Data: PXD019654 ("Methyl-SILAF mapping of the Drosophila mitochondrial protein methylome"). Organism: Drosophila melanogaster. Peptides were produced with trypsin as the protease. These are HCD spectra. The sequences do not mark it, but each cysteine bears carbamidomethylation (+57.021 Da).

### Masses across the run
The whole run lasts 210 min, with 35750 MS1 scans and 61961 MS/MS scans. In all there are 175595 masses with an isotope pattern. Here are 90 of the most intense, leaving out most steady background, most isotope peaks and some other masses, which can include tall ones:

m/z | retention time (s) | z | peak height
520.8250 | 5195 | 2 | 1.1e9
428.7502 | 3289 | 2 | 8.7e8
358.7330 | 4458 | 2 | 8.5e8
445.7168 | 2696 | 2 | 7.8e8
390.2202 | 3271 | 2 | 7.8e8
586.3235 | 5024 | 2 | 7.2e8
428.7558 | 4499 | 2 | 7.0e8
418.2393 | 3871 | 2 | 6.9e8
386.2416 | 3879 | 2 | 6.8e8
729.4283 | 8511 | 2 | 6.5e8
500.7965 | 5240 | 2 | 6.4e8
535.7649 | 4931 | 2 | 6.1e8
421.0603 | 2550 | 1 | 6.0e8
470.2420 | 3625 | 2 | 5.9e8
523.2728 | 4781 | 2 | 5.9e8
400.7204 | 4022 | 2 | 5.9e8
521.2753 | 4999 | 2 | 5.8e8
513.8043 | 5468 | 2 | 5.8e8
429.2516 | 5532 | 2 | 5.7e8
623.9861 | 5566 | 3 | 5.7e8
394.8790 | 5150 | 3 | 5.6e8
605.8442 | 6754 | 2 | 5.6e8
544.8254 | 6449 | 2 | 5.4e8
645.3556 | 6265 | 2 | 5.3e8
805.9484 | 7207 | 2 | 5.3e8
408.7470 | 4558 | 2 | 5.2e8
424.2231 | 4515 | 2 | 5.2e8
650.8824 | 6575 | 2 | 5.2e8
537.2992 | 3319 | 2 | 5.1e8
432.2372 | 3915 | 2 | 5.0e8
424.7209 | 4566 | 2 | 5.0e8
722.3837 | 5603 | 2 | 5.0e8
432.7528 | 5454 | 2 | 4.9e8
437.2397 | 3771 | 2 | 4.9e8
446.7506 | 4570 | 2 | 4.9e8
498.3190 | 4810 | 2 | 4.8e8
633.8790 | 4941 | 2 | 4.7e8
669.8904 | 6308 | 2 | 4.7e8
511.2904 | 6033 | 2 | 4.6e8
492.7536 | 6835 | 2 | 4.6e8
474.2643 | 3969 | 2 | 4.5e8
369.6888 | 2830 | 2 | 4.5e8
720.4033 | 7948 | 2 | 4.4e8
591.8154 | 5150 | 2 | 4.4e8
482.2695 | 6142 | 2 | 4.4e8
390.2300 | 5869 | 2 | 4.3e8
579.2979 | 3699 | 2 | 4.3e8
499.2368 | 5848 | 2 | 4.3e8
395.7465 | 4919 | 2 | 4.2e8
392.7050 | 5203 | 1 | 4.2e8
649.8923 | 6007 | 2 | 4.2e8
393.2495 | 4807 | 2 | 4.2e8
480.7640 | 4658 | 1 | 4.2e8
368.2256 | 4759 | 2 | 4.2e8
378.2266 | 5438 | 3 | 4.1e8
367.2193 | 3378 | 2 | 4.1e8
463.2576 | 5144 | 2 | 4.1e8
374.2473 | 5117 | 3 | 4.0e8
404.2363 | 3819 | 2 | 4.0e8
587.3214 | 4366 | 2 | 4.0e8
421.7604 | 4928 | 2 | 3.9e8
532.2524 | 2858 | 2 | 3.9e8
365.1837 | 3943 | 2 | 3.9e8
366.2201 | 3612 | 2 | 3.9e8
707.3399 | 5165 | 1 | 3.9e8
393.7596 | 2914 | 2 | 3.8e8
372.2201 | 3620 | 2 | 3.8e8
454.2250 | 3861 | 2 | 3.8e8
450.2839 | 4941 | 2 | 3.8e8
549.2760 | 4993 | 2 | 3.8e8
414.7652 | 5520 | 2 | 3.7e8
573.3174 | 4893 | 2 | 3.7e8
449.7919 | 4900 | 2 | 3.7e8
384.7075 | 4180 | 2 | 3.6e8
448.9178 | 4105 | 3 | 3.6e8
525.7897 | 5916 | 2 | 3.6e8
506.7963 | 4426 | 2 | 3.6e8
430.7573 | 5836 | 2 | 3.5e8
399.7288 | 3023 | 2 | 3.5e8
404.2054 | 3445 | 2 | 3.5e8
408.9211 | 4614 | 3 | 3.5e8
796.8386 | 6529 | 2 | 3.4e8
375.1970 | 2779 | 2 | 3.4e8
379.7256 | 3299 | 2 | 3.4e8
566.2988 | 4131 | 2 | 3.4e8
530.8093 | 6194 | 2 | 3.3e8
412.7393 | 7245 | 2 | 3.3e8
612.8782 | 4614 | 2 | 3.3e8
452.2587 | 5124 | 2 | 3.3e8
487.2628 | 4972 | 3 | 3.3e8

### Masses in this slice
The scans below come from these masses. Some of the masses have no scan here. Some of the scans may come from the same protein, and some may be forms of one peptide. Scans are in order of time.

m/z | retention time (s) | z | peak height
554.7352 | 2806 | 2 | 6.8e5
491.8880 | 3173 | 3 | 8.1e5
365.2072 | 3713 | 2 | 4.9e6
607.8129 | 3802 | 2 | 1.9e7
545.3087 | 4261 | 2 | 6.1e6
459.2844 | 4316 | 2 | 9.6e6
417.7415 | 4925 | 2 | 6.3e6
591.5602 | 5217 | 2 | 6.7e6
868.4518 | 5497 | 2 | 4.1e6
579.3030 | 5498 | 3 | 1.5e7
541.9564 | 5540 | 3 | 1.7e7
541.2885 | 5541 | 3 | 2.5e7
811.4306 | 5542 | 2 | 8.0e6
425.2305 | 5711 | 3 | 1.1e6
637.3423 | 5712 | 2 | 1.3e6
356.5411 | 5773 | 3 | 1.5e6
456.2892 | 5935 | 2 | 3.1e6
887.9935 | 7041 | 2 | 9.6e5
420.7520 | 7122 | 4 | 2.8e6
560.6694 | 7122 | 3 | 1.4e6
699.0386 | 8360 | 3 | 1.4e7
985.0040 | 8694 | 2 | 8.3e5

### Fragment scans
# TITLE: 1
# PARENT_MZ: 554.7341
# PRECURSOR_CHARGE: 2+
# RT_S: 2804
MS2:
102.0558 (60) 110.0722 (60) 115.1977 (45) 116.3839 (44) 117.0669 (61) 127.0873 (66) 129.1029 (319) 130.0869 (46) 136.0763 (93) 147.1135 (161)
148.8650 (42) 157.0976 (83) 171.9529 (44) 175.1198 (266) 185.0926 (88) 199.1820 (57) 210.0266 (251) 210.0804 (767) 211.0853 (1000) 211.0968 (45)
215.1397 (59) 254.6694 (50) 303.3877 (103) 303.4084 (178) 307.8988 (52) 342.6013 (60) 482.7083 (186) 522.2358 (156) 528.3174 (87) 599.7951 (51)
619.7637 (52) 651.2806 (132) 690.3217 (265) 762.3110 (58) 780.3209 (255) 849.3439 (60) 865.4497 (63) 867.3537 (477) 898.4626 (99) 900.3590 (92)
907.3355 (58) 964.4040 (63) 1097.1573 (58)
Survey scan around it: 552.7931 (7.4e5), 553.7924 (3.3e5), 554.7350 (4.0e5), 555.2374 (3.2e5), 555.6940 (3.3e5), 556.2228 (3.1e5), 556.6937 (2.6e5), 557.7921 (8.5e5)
Candidates: {"SGPSEESMER": 0.99}
Peak annotations:
175.1198 y1
522.2358 y4
651.2806 y5
780.3209 y6
867.3537 y7
964.4040 y8
482.7083 y8^2+
762.3110 y6-H2O
849.3439 y7-H2O
117.0669 a2
102.0558 imm E

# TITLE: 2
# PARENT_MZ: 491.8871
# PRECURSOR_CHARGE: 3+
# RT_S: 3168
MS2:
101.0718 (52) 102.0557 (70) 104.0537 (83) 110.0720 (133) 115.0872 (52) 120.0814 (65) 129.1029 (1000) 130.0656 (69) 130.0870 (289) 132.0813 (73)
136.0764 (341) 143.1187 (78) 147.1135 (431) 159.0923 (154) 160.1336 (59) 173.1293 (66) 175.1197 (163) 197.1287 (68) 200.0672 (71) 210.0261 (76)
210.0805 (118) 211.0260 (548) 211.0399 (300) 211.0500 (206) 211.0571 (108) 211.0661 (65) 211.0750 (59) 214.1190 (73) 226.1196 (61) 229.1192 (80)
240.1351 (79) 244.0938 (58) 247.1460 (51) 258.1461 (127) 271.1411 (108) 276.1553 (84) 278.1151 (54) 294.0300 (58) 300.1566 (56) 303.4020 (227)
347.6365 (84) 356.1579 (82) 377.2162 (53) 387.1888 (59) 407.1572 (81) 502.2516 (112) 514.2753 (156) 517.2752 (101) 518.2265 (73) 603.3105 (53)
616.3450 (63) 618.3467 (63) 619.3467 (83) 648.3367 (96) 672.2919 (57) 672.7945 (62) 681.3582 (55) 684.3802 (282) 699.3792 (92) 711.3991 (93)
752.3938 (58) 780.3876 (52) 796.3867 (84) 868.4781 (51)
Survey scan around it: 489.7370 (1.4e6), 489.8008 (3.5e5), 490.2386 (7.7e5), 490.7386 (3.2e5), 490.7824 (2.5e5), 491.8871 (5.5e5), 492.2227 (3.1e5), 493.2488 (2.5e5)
Candidates: unidentified

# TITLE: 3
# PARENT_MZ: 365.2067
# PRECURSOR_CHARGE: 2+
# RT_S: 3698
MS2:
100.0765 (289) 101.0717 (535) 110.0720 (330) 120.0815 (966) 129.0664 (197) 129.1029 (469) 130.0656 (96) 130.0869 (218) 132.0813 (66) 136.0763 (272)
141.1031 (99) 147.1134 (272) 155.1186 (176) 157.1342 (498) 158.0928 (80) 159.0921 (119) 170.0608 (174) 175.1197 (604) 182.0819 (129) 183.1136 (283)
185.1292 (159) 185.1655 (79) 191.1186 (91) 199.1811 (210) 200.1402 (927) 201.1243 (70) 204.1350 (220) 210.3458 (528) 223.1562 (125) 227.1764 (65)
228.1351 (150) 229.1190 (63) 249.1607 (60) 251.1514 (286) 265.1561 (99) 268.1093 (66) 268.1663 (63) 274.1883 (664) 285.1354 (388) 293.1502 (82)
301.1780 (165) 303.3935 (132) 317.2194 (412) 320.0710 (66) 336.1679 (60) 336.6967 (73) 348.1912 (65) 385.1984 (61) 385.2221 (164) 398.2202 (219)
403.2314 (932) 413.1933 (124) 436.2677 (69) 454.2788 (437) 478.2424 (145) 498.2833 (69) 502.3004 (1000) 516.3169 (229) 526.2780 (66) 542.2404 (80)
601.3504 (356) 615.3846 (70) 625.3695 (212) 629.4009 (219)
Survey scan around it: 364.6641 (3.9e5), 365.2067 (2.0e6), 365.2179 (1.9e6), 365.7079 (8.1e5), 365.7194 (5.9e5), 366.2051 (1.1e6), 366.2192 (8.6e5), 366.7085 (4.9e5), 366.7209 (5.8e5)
Candidates: {"GAFHIGK": 0.40, "GAHFIGK": 0.35}
Two adjacent residues could be the other way round.
Peak annotations (top candidate):
147.1134 y1
204.1350 y2
317.2194 y3
454.2788 y4
601.3504 y5
301.1780 y5^2+
336.6967 y6^2+
129.0664 b2
413.1933 b4
526.2780 b5
129.1029 y1-H2O
130.0869 y1-NH3
436.2677 y4-H2O
101.0717 a2
385.1984 a4
498.2833 a5
398.2202 internal FHI
110.0720 imm H
120.0815 imm F

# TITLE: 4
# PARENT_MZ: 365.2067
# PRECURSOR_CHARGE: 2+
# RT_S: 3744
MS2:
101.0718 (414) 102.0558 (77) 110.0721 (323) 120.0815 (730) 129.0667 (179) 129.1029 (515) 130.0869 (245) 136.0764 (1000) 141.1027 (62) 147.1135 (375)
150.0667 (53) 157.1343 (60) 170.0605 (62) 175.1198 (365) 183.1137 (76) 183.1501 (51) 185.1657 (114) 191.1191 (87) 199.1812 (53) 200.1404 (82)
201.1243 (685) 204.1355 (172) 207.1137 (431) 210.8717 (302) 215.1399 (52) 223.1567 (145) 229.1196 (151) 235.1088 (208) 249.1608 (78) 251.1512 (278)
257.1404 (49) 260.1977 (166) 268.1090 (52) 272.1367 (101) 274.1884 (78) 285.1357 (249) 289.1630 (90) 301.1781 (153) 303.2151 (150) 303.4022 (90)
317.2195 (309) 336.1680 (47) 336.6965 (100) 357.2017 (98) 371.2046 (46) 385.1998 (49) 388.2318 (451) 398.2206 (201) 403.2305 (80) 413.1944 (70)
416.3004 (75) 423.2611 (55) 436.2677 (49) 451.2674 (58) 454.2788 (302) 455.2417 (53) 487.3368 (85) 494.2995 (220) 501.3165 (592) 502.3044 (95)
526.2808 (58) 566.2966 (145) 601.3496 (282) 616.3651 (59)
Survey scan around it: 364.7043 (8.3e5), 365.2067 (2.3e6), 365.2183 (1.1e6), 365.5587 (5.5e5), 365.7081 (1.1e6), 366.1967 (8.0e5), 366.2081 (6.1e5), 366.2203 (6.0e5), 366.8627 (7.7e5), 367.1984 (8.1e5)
Candidates: {"GAHFIGK": 0.75, "GAFHIGK": 0.20}
Two adjacent residues could be the other way round.
Peak annotations (top candidate):
147.1135 y1
204.1355 y2
317.2195 y3
601.3496 y5
301.1781 y5^2+
336.6965 y6^2+
129.0667 b2
413.1944 b4
526.2808 b5
129.1029 y1-H2O
130.0869 y1-NH3
101.0718 a2
385.1998 a4
398.2206 internal HFI
455.2417 internal HFIG
110.0721 imm H
120.0815 imm F

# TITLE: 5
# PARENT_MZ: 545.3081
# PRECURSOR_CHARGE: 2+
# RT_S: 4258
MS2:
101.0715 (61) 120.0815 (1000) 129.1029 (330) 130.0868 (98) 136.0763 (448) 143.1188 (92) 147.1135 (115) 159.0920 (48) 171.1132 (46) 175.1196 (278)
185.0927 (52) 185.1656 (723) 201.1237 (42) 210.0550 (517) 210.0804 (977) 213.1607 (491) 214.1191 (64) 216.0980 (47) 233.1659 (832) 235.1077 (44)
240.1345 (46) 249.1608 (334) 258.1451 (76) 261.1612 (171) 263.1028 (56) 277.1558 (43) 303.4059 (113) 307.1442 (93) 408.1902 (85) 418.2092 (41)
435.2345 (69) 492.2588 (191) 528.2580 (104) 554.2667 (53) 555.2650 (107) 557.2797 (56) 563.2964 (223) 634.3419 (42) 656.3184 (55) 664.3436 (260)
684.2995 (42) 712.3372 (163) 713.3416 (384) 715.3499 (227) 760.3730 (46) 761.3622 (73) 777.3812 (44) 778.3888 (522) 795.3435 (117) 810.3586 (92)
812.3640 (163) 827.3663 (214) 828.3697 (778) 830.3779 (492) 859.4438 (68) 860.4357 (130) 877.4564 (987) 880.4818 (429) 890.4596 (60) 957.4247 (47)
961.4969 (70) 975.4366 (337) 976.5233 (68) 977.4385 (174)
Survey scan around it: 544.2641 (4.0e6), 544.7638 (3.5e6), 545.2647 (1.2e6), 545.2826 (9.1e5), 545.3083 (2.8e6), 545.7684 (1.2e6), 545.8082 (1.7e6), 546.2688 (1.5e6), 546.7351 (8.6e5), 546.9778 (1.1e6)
Candidates: {"IVVNTAGPYR": 0.99}
Peak annotations:
175.1196 y1
435.2345 y3
492.2588 y4
563.2964 y5
664.3436 y6
778.3888 y7
877.4564 y8
976.5233 y9
213.1607 b2
418.2092 y3-NH3
760.3730 y7-H2O
761.3622 y7-NH3
859.4438 y8-H2O
860.4357 y8-NH3
185.1656 a2
136.0763 imm Y

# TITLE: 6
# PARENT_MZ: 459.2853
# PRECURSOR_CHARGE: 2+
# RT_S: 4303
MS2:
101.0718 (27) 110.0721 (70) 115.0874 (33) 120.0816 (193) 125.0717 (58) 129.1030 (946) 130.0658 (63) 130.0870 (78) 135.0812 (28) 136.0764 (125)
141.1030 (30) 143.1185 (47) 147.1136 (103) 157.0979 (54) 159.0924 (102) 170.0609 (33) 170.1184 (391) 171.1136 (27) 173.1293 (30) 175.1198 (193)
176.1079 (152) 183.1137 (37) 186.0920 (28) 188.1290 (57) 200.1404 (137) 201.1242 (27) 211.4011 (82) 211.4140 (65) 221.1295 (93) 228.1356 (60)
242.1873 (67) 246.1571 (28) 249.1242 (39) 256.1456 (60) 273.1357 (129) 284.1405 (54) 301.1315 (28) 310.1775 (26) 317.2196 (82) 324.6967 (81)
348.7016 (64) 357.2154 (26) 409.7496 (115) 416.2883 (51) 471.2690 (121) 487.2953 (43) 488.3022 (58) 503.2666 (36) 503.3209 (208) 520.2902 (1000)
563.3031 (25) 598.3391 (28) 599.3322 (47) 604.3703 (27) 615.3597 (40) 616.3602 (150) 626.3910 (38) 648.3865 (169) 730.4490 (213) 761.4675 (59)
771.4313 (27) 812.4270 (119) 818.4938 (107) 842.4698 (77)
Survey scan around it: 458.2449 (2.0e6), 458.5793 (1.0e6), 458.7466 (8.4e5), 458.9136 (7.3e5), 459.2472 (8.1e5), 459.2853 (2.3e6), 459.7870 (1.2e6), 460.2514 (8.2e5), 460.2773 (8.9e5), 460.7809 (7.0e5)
Candidates: {"VGLKPFTR": 0.99}
Peak annotations:
175.1198 y1
520.2902 y4
648.3865 y5
324.6967 y5^2+
761.4675 y6
818.4938 y7
409.7496 y7^2+
157.0979 b2
503.2666 y4-NH3
129.1030 a2
242.1873 a3
143.1185 internal GL-CO
171.1136 internal GL
221.1295 internal FT-CO
249.1242 internal FT
120.0816 imm F

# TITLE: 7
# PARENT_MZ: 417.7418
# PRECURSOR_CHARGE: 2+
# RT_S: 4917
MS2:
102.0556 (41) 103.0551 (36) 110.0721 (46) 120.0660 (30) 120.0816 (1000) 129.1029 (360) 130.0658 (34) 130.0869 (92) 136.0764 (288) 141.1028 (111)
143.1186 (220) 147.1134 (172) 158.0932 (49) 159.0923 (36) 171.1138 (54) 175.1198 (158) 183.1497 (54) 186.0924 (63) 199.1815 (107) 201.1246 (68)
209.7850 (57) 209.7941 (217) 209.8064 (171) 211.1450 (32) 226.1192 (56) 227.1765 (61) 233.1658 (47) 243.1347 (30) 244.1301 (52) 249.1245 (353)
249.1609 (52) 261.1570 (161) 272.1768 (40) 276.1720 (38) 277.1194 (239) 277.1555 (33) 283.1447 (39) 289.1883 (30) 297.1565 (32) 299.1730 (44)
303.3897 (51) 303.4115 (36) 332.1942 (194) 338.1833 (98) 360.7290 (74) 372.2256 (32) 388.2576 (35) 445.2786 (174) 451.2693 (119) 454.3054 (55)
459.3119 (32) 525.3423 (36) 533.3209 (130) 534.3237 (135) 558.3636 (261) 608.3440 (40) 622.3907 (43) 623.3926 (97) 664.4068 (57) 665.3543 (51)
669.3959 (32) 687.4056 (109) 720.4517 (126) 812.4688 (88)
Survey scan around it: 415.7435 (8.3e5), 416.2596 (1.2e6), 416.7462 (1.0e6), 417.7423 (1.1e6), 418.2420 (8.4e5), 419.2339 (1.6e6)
Candidates: {"FEILANK": 0.99}
Peak annotations:
147.1134 y1
261.1570 y2
332.1942 y3
445.2786 y4
558.3636 y5
687.4056 y6
277.1194 b2
129.1029 y1-H2O
130.0869 y1-NH3
244.1301 y2-NH3
669.3959 y6-H2O
249.1245 a2
199.1815 internal IL-CO
227.1765 internal IL
243.1347 internal EI
299.1730 internal LAN
102.0556 imm E
120.0816 imm F

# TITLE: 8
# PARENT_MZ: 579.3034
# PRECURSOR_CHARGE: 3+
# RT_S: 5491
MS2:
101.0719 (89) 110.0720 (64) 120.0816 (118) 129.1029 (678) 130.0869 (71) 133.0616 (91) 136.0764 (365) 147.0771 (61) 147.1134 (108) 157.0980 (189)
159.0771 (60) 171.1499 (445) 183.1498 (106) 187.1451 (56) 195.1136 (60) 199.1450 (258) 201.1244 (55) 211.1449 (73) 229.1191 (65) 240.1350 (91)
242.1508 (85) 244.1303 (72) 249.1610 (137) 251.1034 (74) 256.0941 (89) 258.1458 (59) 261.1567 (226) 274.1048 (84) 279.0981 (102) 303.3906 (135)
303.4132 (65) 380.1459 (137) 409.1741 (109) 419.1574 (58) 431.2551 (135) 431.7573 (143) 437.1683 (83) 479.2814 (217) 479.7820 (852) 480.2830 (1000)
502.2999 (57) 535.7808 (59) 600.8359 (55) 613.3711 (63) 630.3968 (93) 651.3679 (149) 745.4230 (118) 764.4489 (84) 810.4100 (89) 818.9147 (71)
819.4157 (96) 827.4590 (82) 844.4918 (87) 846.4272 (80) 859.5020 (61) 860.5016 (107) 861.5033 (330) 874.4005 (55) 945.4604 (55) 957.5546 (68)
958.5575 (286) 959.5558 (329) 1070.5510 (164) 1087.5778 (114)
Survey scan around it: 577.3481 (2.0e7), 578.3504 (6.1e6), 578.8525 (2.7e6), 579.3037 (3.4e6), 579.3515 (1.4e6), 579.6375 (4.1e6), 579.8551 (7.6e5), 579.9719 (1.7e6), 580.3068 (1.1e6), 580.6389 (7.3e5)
Candidates: {"VGTDYIQDVDKLQKN": 0.99}
Peak annotations:
133.0616 y1
261.1567 y2
195.1136 y3^2+
502.2999 y4
630.3968 y5
745.4230 y6
844.4918 y7
1087.5778 y9
600.8359 y10^2+
818.9147 y14^2+
157.0980 b2
258.1458 b3
244.1303 y2-NH3
613.3711 y5-NH3
827.4590 y7-NH3
1070.5510 y9-NH3
535.7808 y9-NH3^2+
810.4100 y14-NH3^2+
240.1350 b3-H2O
874.4005 b8-H2O
129.1029 a2
256.0941 internal GTD-H2O
274.1048 internal GTD
380.1459 internal TDY
437.1683 internal GTDY
101.0719 imm Q
136.0764 imm Y
819.4157 y14^2+ iso1

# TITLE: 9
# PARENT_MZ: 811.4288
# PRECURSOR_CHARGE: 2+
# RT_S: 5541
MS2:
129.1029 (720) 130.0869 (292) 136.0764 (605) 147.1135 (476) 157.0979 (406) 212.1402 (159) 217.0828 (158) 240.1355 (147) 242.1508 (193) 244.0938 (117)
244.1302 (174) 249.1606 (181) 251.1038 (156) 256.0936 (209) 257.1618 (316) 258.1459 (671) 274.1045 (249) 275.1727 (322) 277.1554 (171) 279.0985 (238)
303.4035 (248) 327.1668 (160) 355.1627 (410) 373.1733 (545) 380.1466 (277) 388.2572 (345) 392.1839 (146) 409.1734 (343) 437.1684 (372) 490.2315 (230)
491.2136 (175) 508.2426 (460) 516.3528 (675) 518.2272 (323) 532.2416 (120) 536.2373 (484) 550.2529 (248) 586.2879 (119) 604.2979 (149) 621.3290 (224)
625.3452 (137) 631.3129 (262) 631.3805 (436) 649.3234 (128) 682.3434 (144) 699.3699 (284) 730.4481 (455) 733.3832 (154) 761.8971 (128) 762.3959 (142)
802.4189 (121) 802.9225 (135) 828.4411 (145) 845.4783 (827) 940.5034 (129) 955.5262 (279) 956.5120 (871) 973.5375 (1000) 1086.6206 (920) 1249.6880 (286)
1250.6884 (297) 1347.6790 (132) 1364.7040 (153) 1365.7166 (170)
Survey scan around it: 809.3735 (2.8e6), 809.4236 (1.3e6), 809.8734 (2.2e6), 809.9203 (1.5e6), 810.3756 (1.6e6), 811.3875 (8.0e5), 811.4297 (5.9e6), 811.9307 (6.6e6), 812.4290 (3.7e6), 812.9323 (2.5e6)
Against scan 8, this peptide measures about 114.05 Da lighter. The peaks in common include that scan's b2 and b3. Shifted by that mass: that scan's y2 to 147.1135 (y1 here), y4 to 388.2572 (y3 here), y5 to 516.3528 (y4 here), y6 to 631.3805 (y5 here), y7 to 730.4481 (y6 here).
Candidates: {"VGTDYIQDVDKLQK": 0.99}
Peak annotations:
147.1135 y1
275.1727 y2
388.2572 y3
516.3528 y4
631.3805 y5
730.4481 y6
845.4783 y7
973.5375 y8
1086.6206 y9
1249.6880 y10
625.3452 y10^2+
1364.7040 y11
733.3832 y12^2+
761.8971 y13^2+
157.0979 b2
258.1459 b3
373.1733 b4
536.2373 b5
649.3234 b6
1347.6790 b12
130.0869 y1-NH3
257.1618 y2-H2O
955.5262 y8-H2O
956.5120 y8-NH3
240.1355 b3-H2O
355.1627 b4-H2O
518.2272 b5-H2O
631.3129 b6-H2O
129.1029 a2
508.2426 a5
621.3290 a6
802.4189 prec-H2O^2+
802.9225 prec-NH3^2+
217.0828 internal TD
242.1508 internal IQ
244.0938 internal QD
244.1302 internal DK
249.1606 internal YI-CO
251.1038 internal DY-CO
256.0936 internal GTD-H2O
274.1045 internal GTD
277.1554 internal YI
279.0985 internal DY
380.1466 internal TDY
392.1839 internal DYI
437.1684 internal GTDY
136.0764 imm Y
762.3959 y13^2+ iso1
1250.6884 y10 iso1
1365.7166 y11 iso1

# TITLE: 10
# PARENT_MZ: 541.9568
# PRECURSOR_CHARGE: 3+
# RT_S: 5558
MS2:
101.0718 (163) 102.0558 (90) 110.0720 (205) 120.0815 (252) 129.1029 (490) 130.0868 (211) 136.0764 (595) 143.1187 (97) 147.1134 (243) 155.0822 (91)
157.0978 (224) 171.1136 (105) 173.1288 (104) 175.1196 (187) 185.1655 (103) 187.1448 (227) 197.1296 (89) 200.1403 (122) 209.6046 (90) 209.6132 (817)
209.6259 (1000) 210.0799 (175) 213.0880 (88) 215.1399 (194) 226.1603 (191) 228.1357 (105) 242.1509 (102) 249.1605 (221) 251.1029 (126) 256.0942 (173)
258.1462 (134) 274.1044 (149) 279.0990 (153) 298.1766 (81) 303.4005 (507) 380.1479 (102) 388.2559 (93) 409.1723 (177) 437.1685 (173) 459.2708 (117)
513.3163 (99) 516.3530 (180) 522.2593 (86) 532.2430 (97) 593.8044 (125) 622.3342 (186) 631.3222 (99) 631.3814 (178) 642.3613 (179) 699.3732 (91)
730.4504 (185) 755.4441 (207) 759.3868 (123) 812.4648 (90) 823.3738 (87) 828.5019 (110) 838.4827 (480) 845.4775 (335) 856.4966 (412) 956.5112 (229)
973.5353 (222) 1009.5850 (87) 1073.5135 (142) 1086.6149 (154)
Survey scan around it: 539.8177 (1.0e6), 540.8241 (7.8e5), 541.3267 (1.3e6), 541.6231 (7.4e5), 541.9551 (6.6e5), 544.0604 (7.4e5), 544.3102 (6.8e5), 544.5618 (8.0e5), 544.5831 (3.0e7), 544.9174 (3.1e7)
Candidates: {"VGTDYIQDVDKLQK with an M+2 precursor": 0.99}
Peak annotations:
147.1134 y1
388.2559 y3
516.3530 y4
631.3814 y5
730.4504 y6
845.4775 y7
973.5353 y8
1086.6149 y9
157.0978 b2
258.1462 b3
130.0868 y1-NH3
956.5112 y8-NH3
129.1029 a2
256.0942 internal GTD-H2O
274.1044 internal GTD
380.1479 internal TDY
437.1685 internal GTDY
101.0718 imm Q
136.0764 imm Y

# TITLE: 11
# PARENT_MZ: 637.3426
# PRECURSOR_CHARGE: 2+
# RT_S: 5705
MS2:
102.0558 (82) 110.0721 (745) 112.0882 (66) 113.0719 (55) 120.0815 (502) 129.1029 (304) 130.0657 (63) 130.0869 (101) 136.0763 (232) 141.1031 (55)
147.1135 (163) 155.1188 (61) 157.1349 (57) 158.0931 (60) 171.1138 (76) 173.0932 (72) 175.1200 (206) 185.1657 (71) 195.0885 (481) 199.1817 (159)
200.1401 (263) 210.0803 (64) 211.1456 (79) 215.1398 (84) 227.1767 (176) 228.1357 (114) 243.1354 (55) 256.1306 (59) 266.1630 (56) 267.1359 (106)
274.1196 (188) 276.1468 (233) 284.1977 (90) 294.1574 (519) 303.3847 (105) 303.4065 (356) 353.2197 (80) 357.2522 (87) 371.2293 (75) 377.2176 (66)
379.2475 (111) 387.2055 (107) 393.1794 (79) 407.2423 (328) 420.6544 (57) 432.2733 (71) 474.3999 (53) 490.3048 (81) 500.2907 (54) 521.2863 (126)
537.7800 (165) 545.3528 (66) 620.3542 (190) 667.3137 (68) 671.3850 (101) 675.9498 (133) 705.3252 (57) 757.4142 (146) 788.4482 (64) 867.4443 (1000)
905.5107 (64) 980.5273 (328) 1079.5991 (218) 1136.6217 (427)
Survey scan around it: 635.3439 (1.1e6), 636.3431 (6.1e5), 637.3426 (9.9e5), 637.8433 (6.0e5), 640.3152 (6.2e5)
Candidates: {"HGVIPLSTYMR": 0.99}
Peak annotations:
175.1200 y1
867.4443 y7
980.5273 y8
1079.5991 y9
1136.6217 y10
195.0885 b2
294.1574 b3
407.2423 b4
158.0931 y1-NH3
276.1468 b3-H2O
266.1630 a3
379.2475 a4
211.1456 internal IP
110.0721 imm H
112.0882 imm R-NH3
136.0763 imm Y

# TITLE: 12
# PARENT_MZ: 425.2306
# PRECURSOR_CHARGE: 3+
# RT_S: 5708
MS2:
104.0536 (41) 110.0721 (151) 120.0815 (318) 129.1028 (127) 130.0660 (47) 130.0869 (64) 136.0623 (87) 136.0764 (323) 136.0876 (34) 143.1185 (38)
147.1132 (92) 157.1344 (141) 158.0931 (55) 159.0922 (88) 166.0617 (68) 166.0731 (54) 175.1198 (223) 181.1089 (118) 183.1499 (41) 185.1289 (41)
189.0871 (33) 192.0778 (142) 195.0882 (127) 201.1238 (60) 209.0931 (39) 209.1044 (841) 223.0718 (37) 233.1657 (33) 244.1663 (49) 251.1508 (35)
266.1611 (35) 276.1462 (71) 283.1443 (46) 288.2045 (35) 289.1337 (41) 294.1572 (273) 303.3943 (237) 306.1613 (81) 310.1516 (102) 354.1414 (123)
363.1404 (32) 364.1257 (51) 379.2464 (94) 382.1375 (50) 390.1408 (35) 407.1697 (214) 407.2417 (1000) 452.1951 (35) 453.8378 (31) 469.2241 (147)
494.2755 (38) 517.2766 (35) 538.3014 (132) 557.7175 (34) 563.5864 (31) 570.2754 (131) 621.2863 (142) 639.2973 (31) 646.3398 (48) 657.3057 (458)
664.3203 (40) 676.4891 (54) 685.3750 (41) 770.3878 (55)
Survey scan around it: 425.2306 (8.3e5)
The same neutral mass as scan 11, in a different charge state and at about the same time. The peaks in common include scan 11's b2, b3, b4 and y1.
Candidates: {"HGVIPLSTYMR": 0.99}
Peak annotations:
175.1198 y1
306.1613 y2
469.2241 y3
570.2754 y4
657.3057 y5
770.3878 y6
195.0882 b2
294.1572 b3
407.2417 b4
158.0931 y1-NH3
289.1337 y2-NH3
452.1951 y3-NH3
639.2973 y5-H2O
276.1462 b3-H2O
266.1611 a3
379.2464 a4
189.0871 internal ST
201.1238 internal LS
104.0536 imm M
110.0721 imm H
136.0764 imm Y

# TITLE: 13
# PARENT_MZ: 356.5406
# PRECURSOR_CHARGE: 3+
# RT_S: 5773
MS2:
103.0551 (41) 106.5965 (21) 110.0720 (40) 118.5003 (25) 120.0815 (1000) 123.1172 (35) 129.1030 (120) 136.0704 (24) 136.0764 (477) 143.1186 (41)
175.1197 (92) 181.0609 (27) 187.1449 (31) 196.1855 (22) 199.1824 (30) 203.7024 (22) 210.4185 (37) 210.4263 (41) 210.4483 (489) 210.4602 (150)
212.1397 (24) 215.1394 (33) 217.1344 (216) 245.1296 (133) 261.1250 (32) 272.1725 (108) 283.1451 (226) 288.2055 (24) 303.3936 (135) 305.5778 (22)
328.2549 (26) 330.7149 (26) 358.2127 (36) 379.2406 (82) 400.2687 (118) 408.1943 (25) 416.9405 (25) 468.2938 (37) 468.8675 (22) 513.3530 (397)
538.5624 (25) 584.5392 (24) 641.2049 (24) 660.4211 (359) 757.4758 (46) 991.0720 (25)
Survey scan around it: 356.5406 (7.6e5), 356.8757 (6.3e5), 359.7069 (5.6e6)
Candidates: {"FYPFLKPR": 0.99}
Peak annotations:
175.1197 y1
272.1725 y2
400.2687 y3
513.3530 y4
660.4211 y5
330.7149 y5^2+
757.4758 y6
379.2406 y6^2+
408.1943 b3
283.1451 a2
217.1344 internal PF-CO
245.1296 internal PF
261.1250 internal YP
358.2127 internal PFL
120.0815 imm F
136.0764 imm Y

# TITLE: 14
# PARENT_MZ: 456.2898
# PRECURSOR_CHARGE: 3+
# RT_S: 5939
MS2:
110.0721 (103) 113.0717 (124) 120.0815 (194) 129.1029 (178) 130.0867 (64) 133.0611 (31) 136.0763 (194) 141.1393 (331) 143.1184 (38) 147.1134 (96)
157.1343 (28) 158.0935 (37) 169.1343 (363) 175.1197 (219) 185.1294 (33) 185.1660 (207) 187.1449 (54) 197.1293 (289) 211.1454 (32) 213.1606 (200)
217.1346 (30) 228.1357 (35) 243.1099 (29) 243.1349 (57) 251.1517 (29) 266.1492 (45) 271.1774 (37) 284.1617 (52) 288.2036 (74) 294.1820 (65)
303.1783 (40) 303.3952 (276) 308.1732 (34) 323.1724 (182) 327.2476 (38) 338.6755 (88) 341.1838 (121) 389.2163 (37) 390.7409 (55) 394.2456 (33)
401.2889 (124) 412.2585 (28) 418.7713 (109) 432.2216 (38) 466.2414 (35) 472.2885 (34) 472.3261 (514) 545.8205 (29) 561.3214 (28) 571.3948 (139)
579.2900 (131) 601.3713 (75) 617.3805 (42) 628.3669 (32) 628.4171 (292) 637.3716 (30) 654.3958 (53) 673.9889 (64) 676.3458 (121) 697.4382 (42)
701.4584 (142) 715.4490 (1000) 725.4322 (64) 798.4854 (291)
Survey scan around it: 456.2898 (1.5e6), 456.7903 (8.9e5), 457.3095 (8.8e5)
Candidates: unassigned

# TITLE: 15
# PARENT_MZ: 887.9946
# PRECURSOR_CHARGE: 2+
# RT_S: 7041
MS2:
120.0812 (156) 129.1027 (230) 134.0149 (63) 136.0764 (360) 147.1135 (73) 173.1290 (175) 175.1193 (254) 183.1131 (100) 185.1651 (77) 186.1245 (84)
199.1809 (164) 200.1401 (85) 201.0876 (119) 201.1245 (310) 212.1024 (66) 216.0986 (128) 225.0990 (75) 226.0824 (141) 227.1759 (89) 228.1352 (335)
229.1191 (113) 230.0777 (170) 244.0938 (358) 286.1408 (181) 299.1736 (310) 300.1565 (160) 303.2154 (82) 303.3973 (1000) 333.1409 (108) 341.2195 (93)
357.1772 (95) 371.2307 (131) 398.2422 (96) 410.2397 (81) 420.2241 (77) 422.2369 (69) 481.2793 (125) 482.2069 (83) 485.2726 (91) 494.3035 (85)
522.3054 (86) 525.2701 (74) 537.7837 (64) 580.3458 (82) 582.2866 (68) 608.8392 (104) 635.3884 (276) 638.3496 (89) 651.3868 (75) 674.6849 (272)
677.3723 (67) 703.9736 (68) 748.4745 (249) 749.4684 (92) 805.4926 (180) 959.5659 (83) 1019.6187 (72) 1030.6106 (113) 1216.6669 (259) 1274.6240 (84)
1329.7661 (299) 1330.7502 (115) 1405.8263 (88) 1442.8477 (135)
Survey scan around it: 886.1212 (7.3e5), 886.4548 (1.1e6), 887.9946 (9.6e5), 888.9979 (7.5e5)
Candidates: unknown

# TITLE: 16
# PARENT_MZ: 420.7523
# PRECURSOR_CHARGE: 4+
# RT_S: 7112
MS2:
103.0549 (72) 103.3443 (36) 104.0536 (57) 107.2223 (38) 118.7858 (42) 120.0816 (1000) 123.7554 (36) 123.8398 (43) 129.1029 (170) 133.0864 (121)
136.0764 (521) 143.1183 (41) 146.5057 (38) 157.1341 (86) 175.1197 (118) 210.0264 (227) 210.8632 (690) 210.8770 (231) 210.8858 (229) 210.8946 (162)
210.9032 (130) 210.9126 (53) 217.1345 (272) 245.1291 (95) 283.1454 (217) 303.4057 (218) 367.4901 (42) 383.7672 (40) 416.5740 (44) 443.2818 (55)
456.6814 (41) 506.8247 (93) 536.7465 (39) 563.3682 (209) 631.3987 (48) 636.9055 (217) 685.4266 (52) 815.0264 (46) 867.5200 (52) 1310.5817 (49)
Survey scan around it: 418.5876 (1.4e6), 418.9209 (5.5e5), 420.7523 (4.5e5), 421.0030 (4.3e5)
Against scan 13, this peptide measures about 612.38 Da heavier. Shared peaks include that scan's y1. Moved by the same mass, divided by the ion's charge: scan 13's y5^2+ to 636.9055 (y10^2+ here), y6^2+ to 685.4266 (y11^2+ here).
Candidates: {"FYPFLKPRPLVFR": 0.99}
Peak annotations:
175.1197 y1
631.3987 y5
506.8247 y8^2+
563.3682 y9^2+
636.9055 y10^2+
685.4266 y11^2+
867.5200 y7-NH3
283.1454 a2
217.1345 internal PF-CO
245.1291 internal PF
120.0816 imm F
136.0764 imm Y

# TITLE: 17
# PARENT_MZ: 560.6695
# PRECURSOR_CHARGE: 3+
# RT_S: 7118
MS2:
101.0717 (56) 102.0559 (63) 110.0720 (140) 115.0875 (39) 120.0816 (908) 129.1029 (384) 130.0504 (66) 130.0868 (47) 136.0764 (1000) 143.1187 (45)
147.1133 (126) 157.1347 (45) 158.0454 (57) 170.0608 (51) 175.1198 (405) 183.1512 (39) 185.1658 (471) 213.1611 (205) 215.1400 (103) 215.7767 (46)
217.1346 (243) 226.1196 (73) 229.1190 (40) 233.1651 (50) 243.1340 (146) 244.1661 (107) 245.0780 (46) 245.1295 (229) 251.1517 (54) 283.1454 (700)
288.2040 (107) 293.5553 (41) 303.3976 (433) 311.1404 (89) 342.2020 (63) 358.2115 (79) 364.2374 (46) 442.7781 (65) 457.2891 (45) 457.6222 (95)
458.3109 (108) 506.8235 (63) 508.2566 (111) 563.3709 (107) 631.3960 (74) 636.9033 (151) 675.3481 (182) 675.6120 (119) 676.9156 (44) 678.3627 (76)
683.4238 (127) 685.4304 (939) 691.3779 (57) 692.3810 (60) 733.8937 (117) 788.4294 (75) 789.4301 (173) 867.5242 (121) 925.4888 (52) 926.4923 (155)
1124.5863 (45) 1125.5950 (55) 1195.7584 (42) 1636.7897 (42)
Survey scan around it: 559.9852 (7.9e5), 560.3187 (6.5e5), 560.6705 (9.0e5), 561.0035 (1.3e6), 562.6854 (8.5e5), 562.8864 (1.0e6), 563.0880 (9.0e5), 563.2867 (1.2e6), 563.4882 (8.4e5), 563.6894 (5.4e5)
Same neutral mass as scan 16, in a different charge state and at about the same time. Recurring here: scan 16's y1, y5, y8^2+, y9^2+, y10^2+ and y11^2+.
Candidates: {"FYPFLKPRPLVFR": 0.99}
Peak annotations:
175.1198 y1
631.3960 y5
442.7781 y7^2+
506.8235 y8^2+
563.3709 y9^2+
636.9033 y10^2+
685.4304 y11^2+
457.2891 y11^3+
311.1404 b2
867.5242 y7-NH3
676.9156 y11-NH3^2+
283.1454 a2
185.1658 internal LV-CO
213.1611 internal LV
217.1346 internal PF-CO
245.1295 internal PF
358.2115 internal PFL
120.0816 imm F
136.0764 imm Y

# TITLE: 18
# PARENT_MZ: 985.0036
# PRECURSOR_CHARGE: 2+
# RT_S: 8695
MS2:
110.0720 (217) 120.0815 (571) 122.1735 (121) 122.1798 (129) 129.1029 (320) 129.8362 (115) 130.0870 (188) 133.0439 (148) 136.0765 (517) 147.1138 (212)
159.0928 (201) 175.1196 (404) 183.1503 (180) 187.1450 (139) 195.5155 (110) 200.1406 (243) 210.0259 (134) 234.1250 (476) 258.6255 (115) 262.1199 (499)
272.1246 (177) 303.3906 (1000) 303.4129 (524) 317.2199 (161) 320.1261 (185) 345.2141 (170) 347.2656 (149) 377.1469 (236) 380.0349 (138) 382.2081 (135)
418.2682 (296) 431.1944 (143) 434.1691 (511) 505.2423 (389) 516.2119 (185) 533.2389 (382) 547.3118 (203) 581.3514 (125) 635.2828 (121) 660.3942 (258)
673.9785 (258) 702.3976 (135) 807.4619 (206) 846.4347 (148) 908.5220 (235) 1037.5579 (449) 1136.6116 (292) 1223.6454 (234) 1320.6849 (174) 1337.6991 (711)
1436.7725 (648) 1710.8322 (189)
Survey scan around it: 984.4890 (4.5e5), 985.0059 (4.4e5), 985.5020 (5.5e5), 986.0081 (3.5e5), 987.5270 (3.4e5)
Candidates: {"NFDGVVNSVETFLETGIK": 0.99}
Peak annotations:
147.1138 y1
317.2199 y3
418.2682 y4
547.3118 y5
660.3942 y6
807.4619 y7
908.5220 y8
1037.5579 y9
1337.6991 y12
1436.7725 y13
262.1199 b2
377.1469 b3
434.1691 b4
533.2389 b5
129.1029 y1-H2O
130.0870 y1-NH3
1320.6849 y12-NH3
516.2119 b5-NH3
234.1250 a2
505.2423 a5
272.1246 internal DGV
320.1261 internal FDG
120.0815 imm F

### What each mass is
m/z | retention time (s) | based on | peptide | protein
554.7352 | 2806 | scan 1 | SGPSEESMER | Sccpdh1
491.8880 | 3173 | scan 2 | not assigned | -
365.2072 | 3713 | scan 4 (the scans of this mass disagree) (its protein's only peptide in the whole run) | GAHFIGK (uncertain) | mip130, if the peptide is right (rests on one peptide)
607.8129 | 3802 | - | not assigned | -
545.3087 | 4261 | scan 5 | IVVNTAGPYR | Sccpdh1
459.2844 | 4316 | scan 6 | VGLKPFTR | GEO09659p1 (Q6NP72)
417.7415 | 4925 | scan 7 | FEILANK | Sccpdh1
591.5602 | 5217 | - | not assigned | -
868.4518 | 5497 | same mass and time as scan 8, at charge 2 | VGTDYIQDVDKLQKN | GEO09659p1 (Q6NP72)
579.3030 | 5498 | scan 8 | VGTDYIQDVDKLQKN | GEO09659p1 (Q6NP72)
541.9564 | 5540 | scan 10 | VGTDYIQDVDKLQK with an M+2 precursor | GEO09659p1 (Q6NP72)
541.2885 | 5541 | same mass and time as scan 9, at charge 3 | VGTDYIQDVDKLQK | GEO09659p1 (Q6NP72)
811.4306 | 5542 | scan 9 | VGTDYIQDVDKLQK | GEO09659p1 (Q6NP72)
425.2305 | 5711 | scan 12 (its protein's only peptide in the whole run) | HGVIPLSTYMR | RpL21 (rests on one peptide)
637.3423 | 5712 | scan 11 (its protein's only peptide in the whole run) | HGVIPLSTYMR | RpL21 (rests on one peptide)
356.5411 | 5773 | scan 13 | FYPFLKPR | Sccpdh1
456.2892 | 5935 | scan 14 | not assigned | -
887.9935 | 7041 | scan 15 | not assigned | -
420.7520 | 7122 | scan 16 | FYPFLKPRPLVFR | Sccpdh1
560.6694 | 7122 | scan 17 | FYPFLKPRPLVFR | Sccpdh1
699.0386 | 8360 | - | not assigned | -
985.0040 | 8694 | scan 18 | NFDGVVNSVETFLETGIK | Sccpdh1

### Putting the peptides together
- Scans 1, 5, 7, 13, 16, 17 and 18: 6 peptides of AT14148p (Sccpdh1, Q9VN86). These scans cover residues 84-93, 159-176, 220-232, 319-328 and 424-430 of its 430 residues.
- Scans 6, 8, 9 and 10: 3 peptides of GEO09659p1 (Dmel\CG13220, Q6NP72). These scans cover residues 16-23 and 139-153 of its 153 residues.